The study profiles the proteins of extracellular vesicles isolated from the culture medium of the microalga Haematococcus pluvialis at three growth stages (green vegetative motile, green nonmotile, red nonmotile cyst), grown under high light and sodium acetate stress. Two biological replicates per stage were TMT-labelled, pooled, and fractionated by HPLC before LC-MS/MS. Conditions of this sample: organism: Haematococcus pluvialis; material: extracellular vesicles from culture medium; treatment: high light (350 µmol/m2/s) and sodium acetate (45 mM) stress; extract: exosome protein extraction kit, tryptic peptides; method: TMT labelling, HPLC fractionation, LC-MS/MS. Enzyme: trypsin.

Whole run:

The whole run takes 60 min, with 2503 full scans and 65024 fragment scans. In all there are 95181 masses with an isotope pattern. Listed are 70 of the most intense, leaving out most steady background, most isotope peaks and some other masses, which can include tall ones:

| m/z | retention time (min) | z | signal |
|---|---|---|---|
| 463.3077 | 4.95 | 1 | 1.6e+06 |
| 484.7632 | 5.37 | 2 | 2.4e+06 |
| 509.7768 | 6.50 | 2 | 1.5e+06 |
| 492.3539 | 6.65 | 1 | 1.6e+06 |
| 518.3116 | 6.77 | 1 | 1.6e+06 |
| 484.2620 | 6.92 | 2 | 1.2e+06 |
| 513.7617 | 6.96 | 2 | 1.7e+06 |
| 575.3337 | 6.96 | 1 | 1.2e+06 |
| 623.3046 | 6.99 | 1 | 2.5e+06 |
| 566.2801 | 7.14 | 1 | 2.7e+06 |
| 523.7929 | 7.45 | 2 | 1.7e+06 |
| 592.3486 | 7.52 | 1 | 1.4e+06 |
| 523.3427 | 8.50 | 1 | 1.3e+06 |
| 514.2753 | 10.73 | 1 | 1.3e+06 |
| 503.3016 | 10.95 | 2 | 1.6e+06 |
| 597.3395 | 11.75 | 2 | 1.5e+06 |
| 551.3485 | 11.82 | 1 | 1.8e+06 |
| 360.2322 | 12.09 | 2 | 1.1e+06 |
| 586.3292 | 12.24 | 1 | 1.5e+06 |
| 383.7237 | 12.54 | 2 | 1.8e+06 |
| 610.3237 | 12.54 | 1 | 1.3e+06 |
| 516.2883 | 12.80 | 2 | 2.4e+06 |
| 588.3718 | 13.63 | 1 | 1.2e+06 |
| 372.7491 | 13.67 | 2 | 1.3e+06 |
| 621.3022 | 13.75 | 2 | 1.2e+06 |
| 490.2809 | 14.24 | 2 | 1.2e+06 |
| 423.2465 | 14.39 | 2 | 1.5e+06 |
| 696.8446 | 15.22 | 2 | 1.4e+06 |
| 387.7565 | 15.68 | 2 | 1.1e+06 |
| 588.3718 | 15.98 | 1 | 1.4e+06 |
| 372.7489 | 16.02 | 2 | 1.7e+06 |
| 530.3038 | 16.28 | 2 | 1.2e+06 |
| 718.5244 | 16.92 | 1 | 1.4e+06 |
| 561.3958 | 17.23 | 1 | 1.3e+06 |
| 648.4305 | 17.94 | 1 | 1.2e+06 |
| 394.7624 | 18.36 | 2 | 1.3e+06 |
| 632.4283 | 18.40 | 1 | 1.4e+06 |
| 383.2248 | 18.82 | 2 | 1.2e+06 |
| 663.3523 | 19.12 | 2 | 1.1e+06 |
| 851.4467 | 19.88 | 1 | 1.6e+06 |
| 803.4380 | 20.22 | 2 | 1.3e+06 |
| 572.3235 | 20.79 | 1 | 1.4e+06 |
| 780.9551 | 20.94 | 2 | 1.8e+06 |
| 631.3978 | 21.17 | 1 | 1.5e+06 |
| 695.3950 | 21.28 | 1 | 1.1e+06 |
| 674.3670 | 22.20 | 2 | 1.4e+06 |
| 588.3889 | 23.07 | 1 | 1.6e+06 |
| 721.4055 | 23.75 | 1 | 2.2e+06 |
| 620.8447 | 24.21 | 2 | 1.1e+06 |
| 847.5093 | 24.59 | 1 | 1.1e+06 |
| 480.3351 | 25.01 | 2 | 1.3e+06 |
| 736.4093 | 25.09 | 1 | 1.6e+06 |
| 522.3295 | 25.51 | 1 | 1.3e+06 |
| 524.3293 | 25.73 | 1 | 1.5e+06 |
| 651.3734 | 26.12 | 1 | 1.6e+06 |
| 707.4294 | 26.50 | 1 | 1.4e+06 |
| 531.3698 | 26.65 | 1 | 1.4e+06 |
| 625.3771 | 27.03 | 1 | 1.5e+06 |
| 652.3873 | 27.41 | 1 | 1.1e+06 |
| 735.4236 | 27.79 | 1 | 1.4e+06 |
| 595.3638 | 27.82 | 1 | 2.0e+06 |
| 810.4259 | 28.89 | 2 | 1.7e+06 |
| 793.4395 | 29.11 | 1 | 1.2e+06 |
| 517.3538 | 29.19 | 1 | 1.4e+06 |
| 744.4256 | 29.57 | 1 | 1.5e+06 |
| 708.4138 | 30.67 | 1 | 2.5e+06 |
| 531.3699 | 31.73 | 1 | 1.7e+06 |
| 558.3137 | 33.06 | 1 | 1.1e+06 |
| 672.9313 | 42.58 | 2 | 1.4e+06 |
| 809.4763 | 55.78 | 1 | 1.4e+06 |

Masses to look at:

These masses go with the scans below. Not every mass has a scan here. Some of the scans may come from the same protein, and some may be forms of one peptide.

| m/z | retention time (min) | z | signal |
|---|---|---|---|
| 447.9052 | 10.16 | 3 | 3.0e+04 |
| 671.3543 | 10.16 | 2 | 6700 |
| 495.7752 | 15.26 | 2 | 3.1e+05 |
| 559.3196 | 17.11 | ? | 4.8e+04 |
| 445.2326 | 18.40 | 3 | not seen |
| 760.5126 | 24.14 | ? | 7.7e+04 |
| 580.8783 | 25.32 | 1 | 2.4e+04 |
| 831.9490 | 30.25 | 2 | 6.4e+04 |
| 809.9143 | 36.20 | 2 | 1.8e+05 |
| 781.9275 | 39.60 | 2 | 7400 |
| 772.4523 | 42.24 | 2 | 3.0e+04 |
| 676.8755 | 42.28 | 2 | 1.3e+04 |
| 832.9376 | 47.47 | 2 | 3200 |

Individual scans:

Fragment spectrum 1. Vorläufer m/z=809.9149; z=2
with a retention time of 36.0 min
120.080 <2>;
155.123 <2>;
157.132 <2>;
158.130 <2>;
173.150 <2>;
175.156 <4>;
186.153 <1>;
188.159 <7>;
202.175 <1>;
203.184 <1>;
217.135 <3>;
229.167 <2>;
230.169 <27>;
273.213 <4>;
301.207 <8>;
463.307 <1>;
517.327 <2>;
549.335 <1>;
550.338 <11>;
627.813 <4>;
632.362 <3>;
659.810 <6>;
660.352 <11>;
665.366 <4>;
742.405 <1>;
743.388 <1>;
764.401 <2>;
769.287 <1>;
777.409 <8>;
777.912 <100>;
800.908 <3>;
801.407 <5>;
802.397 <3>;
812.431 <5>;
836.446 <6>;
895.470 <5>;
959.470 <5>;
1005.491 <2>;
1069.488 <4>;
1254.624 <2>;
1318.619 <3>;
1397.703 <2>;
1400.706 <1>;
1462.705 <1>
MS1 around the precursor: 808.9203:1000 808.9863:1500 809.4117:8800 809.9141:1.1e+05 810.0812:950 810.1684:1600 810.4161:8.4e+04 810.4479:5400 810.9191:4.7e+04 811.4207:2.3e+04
Ion assignments: 777.912 = prec-CH4SO²⁺; 230.169 = whole tag; 660.352 = b4; 550.338 = y3; 301.207 = b1; 659.810 = y9²⁺; 812.431 = y5; 895.470 = y6-CH4SO; 801.407 = prec-NH3²⁺; 959.470 = y6; 273.213 = a1; 1069.488 = b7; 627.813 = y9-CH4SO²⁺; 665.366 = y4; 632.362 = a4; 1318.619 = y9; 800.908 = prec-H2O²⁺; 517.327 = a3; 1005.491 = b7-CH4SO; 120.080 = immonium F; 1254.624 = y9-CH4SO; 769.287 = PFDM[Oxidation]FD internal; 463.307 = y2; 743.388 = b5-CH4SO
Best hit: [TMT6plex]-APFDM[Oxidation]FDSSK[TMT6plex] (99%)

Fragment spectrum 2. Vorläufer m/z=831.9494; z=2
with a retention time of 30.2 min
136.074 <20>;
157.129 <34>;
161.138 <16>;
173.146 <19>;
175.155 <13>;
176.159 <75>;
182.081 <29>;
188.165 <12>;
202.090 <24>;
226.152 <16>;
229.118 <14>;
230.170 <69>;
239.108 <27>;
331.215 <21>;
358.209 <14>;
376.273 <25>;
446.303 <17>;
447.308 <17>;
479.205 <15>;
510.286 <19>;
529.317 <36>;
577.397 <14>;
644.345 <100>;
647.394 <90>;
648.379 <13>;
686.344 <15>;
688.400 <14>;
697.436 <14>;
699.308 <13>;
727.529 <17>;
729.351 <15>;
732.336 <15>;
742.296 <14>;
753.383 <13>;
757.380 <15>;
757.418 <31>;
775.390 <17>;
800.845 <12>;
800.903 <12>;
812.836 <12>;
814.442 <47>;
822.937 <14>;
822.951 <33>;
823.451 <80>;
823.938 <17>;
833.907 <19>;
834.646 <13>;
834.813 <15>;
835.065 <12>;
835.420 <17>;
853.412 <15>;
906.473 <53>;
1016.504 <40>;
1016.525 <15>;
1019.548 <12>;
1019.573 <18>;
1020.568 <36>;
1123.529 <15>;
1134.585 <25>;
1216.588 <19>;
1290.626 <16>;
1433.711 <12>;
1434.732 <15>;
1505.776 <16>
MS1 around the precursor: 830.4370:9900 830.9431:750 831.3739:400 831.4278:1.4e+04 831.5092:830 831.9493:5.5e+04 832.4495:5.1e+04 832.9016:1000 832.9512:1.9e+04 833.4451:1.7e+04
Ion assignments: 644.345 = b4; 647.394 = y4; 823.451 = prec-NH3²⁺; 230.170 = whole tag; 906.473 = y7; 814.442 = b6; 1016.504 = b8; 529.317 = b3; 822.951 = prec-H2O²⁺; 757.418 = b5; 376.273 = y1; 1134.585 = y9; 331.215 = a1; 510.286 = y8²⁺; 1216.588 = b10; 447.308 = y2; 229.118 = LD internal; 1019.548 = y8
Best hit: [TMT6plex]-EGLDLGSDAEAK[TMT6plex] (99%)

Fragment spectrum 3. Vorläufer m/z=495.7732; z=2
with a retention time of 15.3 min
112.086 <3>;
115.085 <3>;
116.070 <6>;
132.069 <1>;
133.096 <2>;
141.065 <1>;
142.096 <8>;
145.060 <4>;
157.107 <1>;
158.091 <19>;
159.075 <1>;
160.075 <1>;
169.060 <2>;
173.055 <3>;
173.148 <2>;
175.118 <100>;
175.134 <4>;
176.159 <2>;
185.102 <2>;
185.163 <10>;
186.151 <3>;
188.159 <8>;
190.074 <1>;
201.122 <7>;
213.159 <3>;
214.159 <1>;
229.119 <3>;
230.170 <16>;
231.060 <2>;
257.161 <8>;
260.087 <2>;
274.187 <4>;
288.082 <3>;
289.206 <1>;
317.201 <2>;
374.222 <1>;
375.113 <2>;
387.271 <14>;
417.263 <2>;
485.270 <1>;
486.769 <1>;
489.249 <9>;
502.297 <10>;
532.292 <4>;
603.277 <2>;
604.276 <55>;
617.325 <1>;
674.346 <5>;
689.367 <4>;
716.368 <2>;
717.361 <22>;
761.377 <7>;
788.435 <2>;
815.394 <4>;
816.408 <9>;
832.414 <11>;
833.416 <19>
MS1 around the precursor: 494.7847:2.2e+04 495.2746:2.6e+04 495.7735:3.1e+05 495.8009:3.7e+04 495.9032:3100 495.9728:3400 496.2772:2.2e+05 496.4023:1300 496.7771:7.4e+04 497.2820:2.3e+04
Ion assignments: 175.118 = y1; 604.276 = b4; 717.361 = b5; 158.091 = y1-NH3; 230.170 = whole tag; 387.271 = y3; 185.163 = LV-CO internal; 502.297 = y4; 489.249 = b3; 257.161 = y2-NH3; 201.122 = DL-CO internal; 674.346 = y6; 145.060 = GD-CO internal; 689.367 = a5; 274.187 = y2; 229.119 = DL internal; 173.055 = GD internal; 213.159 = LV internal; 112.086 = immonium R-NH3; 288.082 = GDD internal; 231.060 = DD internal; 317.201 = b1; 157.107 = y1-H2O; 374.222 = b2; 289.206 = a1; 486.769 = prec-H2O²⁺; 485.270 = y4-NH3; 617.325 = y5
Best hit: [TMT6plex]-SGDDLVR (99%)

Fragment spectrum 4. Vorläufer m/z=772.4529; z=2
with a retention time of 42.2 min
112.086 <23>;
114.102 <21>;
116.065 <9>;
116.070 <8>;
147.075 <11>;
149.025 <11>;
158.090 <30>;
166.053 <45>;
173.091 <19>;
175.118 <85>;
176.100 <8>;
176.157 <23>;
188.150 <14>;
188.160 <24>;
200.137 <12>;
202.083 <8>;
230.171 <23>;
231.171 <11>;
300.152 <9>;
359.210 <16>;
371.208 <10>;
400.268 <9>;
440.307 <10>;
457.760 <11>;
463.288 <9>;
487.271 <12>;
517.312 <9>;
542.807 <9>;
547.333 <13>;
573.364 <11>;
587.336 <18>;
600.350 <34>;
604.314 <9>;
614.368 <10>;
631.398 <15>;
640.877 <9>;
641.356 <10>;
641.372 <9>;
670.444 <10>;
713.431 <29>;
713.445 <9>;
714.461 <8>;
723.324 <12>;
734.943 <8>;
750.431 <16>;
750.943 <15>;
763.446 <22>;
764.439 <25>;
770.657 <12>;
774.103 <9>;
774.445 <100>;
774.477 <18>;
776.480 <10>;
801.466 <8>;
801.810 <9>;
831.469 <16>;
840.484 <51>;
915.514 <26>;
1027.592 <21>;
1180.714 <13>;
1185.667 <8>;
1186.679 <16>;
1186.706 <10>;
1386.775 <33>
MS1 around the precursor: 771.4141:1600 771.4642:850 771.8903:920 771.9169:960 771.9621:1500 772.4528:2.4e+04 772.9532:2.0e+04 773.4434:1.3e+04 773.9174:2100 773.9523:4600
Ion assignments: 175.118 = y1; 600.350 = b3; 158.090 = y1-NH3; 112.086 = immonium R-NH3; 230.171 = whole tag; 763.446 = prec-H2O²⁺; 1027.592 = b7; 831.469 = y8; 359.210 = b1; 487.271 = b2; 713.445 = b4; 517.312 = y5; 1185.667 = b9
Best hit: [TMT6plex]-EQLLSNLGTIAR (99%)

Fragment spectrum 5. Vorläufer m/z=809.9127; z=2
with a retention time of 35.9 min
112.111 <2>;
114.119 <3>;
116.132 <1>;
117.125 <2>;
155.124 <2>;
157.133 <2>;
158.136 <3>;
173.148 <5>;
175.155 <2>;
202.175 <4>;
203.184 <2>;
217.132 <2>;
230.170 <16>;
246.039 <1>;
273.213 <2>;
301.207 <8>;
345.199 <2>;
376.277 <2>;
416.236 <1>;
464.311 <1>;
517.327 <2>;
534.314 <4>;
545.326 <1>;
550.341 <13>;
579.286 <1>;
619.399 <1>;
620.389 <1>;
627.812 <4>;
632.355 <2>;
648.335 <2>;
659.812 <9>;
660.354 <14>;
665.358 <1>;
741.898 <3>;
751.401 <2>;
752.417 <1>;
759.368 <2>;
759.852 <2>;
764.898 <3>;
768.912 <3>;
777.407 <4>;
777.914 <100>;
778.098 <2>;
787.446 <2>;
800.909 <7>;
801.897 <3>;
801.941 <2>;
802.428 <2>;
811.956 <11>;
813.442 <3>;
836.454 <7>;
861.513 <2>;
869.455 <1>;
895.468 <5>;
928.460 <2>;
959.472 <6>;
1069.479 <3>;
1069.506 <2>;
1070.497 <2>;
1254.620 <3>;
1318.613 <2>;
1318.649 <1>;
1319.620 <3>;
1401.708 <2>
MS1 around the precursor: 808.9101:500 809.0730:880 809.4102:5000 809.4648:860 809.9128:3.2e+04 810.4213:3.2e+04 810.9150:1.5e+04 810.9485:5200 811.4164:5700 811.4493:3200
Same precursor as scan 1 and at about the same time. Shared peaks include scan 1's b1, b4, b7, y3, y4, y6, y9 and y9²⁺.
Ion assignments: 777.914 = prec-CH4SO²⁺; 230.170 = whole tag; 660.354 = b4; 550.341 = y3; 659.812 = y9²⁺; 301.207 = b1; 800.909 = prec-H2O²⁺; 959.472 = y6; 895.468 = y6-CH4SO; 627.812 = y9-CH4SO²⁺; 1254.620 = y9-CH4SO; 1069.479 = b7; 1319.620 = y9 13C; 273.213 = a1; 376.277 = y1; 648.335 = y4-NH3; 517.327 = a3; 1318.613 = y9; 632.355 = a4; 665.358 = y4; 545.326 = b3
Best hit: [TMT6plex]-APFDM[Oxidation]FDSSK[TMT6plex] (99%)

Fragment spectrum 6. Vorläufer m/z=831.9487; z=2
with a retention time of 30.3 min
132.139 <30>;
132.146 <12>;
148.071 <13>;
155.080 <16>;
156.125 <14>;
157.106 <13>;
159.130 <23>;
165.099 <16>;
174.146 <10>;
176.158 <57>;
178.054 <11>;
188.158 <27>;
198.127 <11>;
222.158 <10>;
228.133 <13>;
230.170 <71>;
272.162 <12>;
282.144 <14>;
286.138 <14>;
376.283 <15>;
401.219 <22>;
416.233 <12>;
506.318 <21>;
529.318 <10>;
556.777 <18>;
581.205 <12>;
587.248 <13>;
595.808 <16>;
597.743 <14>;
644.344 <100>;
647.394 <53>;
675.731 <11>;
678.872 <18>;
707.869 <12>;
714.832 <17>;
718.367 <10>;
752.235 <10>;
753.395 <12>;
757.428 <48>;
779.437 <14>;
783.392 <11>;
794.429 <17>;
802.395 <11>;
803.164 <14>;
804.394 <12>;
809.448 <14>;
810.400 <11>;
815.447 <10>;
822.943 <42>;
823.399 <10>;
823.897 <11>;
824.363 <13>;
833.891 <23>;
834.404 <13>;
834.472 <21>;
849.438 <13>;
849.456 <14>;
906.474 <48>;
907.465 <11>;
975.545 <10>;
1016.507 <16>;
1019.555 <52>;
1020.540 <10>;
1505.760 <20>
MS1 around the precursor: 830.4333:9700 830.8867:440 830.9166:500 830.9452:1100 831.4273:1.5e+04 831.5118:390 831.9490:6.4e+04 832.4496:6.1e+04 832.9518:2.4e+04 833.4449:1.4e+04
Same precursor as scan 2 and at about the same time. Shared peaks include scan 2's b3, b4, b5, b8, y4, y7 and y8.
Ion assignments: 644.344 = b4; 230.170 = whole tag; 647.394 = y4; 1019.555 = y8; 906.474 = y7; 757.428 = b5; 822.943 = prec-H2O²⁺; 1016.507 = b8; 286.138 = GLD internal; 849.456 = y6; 416.233 = b2; 529.318 = b3
Best hit: [TMT6plex]-EGLDLGSDAEAK[TMT6plex] (99%)

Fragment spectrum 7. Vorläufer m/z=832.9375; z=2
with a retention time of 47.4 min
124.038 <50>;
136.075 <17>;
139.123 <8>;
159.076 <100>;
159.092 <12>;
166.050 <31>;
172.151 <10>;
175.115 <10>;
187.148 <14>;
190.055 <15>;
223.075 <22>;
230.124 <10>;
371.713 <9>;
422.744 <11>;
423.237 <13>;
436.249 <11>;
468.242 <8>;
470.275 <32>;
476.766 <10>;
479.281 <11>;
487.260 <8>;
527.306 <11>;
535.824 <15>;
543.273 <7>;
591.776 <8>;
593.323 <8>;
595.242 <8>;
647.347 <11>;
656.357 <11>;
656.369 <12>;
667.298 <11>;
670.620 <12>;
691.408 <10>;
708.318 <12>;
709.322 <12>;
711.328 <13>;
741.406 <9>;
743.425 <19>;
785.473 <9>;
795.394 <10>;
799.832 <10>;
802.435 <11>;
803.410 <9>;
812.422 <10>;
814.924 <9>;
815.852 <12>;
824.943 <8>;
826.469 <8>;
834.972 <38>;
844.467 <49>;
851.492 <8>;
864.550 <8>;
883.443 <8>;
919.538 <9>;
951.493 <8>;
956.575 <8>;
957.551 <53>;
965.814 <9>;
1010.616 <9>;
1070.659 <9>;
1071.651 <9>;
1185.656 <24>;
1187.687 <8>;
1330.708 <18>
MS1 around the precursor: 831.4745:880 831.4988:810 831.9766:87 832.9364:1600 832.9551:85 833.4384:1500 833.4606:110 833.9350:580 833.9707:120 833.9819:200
Ion assignments: 159.076 = y2-CH4SO; 957.551 = b7; 844.467 = b6; 166.050 = y1; 1185.656 = b9; 223.075 = y2; 743.425 = b5; 708.318 = y7; 1070.659 = b8; 803.410 = y8-H2O; 826.469 = b6-H2O; 595.242 = y6
Best hit: [TMT6plex]-ANNTLTILDSGIGM[Oxidation] (99%)

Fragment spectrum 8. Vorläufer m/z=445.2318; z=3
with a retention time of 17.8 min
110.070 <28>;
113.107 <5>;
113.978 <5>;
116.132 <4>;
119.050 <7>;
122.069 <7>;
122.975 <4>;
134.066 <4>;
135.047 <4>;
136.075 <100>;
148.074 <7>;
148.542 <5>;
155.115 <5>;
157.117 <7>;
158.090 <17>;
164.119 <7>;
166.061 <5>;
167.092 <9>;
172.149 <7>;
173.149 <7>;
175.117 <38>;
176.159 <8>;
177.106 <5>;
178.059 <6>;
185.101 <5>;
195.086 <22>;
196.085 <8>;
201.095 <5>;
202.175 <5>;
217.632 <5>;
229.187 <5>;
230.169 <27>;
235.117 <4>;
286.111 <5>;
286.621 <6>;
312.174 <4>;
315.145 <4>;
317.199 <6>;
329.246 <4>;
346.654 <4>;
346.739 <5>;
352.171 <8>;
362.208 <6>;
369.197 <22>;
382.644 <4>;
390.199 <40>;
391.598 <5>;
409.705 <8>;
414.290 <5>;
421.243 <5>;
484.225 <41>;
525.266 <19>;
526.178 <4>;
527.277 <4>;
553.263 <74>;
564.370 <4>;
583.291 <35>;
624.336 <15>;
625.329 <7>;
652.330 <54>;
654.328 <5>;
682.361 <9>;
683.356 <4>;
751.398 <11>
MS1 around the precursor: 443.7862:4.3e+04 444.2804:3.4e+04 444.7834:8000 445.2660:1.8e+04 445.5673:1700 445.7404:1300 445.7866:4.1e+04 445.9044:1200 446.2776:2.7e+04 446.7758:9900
Ion assignments: 136.075 = immonium Y; 553.263 = b2; 652.330 = b3; 484.225 = y4; 390.199 = b1; 175.117 = y1; 583.291 = y5; 110.070 = immonium H; 230.169 = whole tag; 195.086 = GH internal; 369.197 = y3; 525.266 = a2; 158.090 = y1-NH3; 624.336 = a3; 751.398 = b4; 167.092 = GH-CO internal; 682.361 = y6; 352.171 = y3-NH3; 362.208 = a1; 185.101 = y3²⁺; 312.174 = y2
Best hit: [TMT6plex]-C[Carbamidomethyl]YVVVN[Deamidated]GHR (99%)

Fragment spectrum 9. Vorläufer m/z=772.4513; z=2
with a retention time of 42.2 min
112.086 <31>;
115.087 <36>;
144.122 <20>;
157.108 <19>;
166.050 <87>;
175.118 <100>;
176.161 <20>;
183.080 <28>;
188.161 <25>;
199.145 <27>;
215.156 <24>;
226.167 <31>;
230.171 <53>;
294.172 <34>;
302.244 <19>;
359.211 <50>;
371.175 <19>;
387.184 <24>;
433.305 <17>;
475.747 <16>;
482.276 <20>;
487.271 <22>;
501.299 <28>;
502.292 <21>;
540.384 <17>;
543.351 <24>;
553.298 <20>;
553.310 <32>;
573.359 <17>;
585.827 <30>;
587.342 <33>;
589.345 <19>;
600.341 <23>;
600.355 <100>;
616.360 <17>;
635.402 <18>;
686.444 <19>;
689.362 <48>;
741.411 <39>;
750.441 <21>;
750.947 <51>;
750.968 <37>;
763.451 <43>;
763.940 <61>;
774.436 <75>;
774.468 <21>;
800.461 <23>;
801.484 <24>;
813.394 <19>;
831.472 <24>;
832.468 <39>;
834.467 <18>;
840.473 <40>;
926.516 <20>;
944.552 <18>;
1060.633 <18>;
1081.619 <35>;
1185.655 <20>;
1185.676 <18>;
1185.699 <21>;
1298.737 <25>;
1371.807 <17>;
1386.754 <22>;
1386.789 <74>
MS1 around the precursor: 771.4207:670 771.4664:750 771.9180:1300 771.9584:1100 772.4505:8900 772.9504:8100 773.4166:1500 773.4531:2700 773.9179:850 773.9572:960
Same precursor as scan 4 and at about the same time. Recurring here: scan 4's b1, b2, b3, b9, y1 and y8.
Ion assignments: 175.118 = y1; 600.355 = b3; 763.940 = prec-NH3²⁺; 230.171 = whole tag; 359.211 = b1; 763.451 = prec-H2O²⁺; 112.086 = immonium R-NH3; 1298.737 = b10; 831.472 = y8; 800.461 = b5; 487.271 = b2; 1185.699 = y11; 157.108 = y1-H2O; 1185.676 = b9; 944.552 = y9
Best hit: [TMT6plex]-EQLLSNLGTIAR (99%)

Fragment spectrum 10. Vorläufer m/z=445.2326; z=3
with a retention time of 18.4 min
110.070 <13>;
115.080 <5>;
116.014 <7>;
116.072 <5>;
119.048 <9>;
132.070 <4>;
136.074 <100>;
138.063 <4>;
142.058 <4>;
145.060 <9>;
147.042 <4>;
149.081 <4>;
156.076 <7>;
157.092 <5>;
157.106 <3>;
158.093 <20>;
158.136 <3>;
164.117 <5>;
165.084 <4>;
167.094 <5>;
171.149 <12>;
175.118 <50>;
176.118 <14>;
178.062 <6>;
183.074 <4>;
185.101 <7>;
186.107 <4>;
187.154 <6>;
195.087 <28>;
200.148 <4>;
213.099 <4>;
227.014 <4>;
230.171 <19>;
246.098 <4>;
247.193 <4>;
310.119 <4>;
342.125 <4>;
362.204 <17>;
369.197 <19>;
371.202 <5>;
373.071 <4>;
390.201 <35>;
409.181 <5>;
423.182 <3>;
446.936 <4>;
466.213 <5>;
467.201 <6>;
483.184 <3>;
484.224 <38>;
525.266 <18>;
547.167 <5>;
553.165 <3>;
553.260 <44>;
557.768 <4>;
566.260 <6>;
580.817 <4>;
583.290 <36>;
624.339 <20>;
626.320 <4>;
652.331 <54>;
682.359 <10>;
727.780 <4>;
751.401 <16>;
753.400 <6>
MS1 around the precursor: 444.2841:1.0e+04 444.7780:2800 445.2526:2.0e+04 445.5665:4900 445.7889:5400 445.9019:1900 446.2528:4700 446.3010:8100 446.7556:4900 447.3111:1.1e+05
Same precursor as scan 8. The peaks in common include that scan's b3, b4, y1, y3, y3²⁺, y4, y5 and y6.
Ion assignments: 136.074 = immonium Y; 652.331 = b3; 175.118 = y1; 553.260 = b2; 484.224 = y4; 583.290 = y5; 390.201 = b1; 195.087 = GH internal; 158.093 = y1-NH3; 624.339 = a3; 230.171 = whole tag; 369.197 = y3; 525.266 = a2; 362.204 = a1; 751.401 = b4; 110.070 = immonium H; 682.359 = y6; 185.101 = y3²⁺; 467.201 = y4-NH3; 566.260 = y5-NH3; 167.094 = GH-CO internal; 409.181 = VN[Deamidated]GH internal; 466.213 = y4-H2O; 157.106 = y1-H2O
Best hit: [TMT6plex]-C[Carbamidomethyl]YVVVN[Deamidated]GHR (99%)

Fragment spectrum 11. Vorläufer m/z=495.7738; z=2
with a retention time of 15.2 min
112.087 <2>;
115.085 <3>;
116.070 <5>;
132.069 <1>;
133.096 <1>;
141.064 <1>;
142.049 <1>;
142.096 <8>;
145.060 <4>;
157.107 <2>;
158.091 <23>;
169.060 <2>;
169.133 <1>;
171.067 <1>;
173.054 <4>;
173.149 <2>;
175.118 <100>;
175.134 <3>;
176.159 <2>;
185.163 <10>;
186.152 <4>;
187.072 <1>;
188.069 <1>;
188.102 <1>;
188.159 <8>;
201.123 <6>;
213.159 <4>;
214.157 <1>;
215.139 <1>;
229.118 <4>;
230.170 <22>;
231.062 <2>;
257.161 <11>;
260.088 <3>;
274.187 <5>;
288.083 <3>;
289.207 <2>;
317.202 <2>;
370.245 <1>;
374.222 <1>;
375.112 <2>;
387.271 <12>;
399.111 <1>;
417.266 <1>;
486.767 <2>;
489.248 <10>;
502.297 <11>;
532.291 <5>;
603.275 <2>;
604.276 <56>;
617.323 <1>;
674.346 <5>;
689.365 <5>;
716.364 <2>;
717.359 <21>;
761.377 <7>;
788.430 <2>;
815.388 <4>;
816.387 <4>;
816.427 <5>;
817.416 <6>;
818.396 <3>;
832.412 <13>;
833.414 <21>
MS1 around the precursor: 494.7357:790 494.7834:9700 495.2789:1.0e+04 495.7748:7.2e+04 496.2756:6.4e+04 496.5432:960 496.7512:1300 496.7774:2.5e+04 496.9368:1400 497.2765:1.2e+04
The same precursor as scan 3 and at about the same time. Shared peaks include that scan's b4, b5, y1, y2, y3, y4, y5 and y6.
Ion assignments: 175.118 = y1; 604.276 = b4; 158.091 = y1-NH3; 230.170 = whole tag; 717.359 = b5; 387.271 = y3; 502.297 = y4; 257.161 = y2-NH3; 489.248 = b3; 185.163 = LV-CO internal; 201.123 = DL-CO internal; 674.346 = y6; 274.187 = y2; 689.365 = a5; 816.427 = b6; 173.054 = GD internal; 213.159 = LV internal; 229.118 = DL internal; 145.060 = GD-CO internal; 288.083 = GDD internal; 788.430 = a6; 112.087 = immonium R-NH3; 157.107 = y1-H2O; 486.767 = prec-H2O²⁺; 231.062 = DD internal; 289.207 = a1; 317.202 = b1; 617.323 = y5; 374.222 = b2; 370.245 = y3-NH3
Best hit: [TMT6plex]-SGDDLVR (99%)

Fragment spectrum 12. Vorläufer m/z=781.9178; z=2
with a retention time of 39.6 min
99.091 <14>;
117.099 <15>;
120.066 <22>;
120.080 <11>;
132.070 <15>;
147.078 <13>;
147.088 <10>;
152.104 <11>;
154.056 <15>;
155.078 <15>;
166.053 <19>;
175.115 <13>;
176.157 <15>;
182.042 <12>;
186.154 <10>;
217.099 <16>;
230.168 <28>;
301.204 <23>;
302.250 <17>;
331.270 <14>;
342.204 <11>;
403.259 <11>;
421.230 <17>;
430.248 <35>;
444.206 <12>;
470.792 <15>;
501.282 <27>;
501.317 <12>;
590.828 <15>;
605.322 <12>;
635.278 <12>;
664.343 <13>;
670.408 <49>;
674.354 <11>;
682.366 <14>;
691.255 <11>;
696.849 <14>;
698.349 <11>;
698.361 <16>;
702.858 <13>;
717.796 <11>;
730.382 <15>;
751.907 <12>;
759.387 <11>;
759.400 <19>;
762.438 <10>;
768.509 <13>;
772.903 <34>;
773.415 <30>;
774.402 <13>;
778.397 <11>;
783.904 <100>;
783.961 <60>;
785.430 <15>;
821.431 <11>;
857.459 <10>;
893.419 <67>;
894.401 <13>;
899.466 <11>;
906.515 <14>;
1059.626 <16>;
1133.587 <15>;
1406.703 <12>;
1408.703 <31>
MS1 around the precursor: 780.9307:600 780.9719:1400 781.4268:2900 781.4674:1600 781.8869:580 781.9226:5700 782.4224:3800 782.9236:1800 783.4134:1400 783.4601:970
Ion assignments: 893.419 = b6; 670.408 = y3; 430.248 = b2; 772.903 = prec-H2O²⁺; 773.415 = prec-NH3²⁺; 230.168 = whole tag; 501.282 = b3; 301.204 = b1; 785.430 = y4; 1133.587 = y7; 664.343 = b4; 120.080 = immonium F; 778.397 = b5; 899.466 = y5
Best hit: [TMT6plex]-AEAYNDFFK[TMT6plex] (99%)

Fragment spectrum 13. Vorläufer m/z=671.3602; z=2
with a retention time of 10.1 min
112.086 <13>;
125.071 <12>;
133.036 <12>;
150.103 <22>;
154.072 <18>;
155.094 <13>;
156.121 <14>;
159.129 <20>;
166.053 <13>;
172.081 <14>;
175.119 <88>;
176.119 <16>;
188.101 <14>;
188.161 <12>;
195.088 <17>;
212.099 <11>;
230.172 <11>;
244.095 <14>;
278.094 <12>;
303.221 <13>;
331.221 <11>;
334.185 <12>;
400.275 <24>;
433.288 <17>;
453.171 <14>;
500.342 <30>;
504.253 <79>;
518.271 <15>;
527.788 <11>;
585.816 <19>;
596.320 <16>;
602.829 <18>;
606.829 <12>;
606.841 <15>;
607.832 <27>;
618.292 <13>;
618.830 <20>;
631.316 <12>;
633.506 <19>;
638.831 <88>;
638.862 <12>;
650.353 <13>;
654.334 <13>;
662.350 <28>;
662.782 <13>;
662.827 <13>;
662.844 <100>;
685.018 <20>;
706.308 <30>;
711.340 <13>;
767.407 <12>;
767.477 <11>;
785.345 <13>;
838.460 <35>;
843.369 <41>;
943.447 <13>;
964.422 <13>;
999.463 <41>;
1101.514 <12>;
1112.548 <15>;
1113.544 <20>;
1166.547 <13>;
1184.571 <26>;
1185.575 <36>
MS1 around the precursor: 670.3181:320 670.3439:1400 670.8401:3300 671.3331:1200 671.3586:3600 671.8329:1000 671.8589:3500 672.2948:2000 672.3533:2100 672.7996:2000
Ion assignments: 662.844 = prec-NH3²⁺; 175.119 = y1; 504.253 = y4; 999.463 = y9; 843.369 = y7; 838.460 = b6; 706.308 = y6; 662.350 = prec-H2O²⁺; 400.275 = b2; 518.271 = b8-H2O²⁺; 112.086 = immonium R-NH3; 230.172 = whole tag
Best hit: [TMT6plex]-LGVHSDSQNR (99%)

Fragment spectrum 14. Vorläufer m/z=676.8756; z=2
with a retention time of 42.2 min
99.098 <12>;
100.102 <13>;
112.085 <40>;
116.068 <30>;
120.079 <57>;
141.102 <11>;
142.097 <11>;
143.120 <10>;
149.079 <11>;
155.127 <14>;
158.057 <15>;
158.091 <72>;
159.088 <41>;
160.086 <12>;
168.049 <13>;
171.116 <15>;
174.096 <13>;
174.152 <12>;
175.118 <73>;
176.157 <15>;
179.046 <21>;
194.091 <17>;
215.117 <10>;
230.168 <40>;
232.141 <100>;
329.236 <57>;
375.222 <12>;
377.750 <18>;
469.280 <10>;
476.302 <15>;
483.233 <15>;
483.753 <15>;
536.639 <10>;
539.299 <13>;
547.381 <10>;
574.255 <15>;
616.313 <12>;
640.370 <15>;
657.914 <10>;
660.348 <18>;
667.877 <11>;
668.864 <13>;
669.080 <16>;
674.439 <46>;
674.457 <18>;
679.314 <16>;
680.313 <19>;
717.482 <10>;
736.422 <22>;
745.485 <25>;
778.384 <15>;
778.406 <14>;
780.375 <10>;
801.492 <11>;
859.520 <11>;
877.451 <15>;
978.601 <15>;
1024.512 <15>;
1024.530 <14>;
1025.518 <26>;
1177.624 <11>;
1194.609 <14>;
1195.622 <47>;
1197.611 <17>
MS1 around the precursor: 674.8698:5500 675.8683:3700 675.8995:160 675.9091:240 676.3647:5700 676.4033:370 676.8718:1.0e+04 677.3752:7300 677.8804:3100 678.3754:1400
Ion assignments: 232.141 = y2; 175.118 = y1; 158.091 = y1-NH3; 329.236 = b1; 120.079 = immonium F; 674.439 = b4; 112.085 = immonium R-NH3; 230.168 = whole tag; 745.485 = b5; 679.314 = y7; 476.302 = b2; 877.451 = y9; 778.384 = y8; 1024.530 = y10; 667.877 = prec-H2O²⁺; 859.520 = b7; 215.117 = y2-NH3; 717.482 = a5; 547.381 = a3
Best hit: [TMT6plex]-VFVVAGGFDGR (99%)

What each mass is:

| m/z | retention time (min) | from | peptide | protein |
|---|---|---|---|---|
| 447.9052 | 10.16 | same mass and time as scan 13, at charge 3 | [TMT6plex]-LGVHSDSQNR | Heat shock protein 90 (A0A6A0A6F3) |
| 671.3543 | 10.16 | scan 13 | [TMT6plex]-LGVHSDSQNR | Heat shock protein 90 (A0A6A0A6F3) |
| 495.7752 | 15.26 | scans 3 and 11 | [TMT6plex]-SGDDLVR | HATPase_c domain-containing protein (A0A699ZGQ5) |
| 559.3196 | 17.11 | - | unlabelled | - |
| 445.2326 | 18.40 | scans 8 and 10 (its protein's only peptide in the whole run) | [TMT6plex]-C[Carbamidomethyl]YVVVN[Deamidated]GHR | LCI420 protein (A0A699Y705) (rests on one peptide) |
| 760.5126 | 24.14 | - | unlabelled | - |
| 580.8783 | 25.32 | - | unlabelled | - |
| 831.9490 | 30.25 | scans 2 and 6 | [TMT6plex]-EGLDLGSDAEAK[TMT6plex] | HATPase_c domain-containing protein (A0A699ZGQ5) |
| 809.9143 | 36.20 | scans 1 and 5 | [TMT6plex]-APFDM[Oxidation]FDSSK[TMT6plex] | Heat shock protein 90 (A0A6A0A6F3) |
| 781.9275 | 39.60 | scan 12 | [TMT6plex]-AEAYNDFFK[TMT6plex] | HATPase_c domain-containing protein (A0A699ZGQ5) |
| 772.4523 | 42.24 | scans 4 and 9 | [TMT6plex]-EQLLSNLGTIAR | HATPase_c domain-containing protein (A0A699ZGQ5) |
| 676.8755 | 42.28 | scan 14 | [TMT6plex]-VFVVAGGFDGR | HATPase_c domain-containing protein (A0A699ZGQ5) |
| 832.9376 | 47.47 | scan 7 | [TMT6plex]-ANNTLTILDSGIGM[Oxidation] | Heat shock protein 90 (A0A6A0A6F3) |

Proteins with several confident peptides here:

- Scans 1, 5, 7 and 13: 3 peptides of Heat shock protein 90 (HaLaN_26538, A0A6A0A6F3, Haematococcus lacustris). These scans cover residues 78-91, 286-295 and 386-395 of its 669 residues.
- Scans 2, 3, 4, 6, 9, 11, 12 and 14: 5 peptides of HATPase_c domain-containing protein (HaLaN_15454, A0A699ZGQ5, Haematococcus lacustris). These scans cover residues 38-48, 149-160, 230-236, 344-352 and 588-599 of its 753 residues.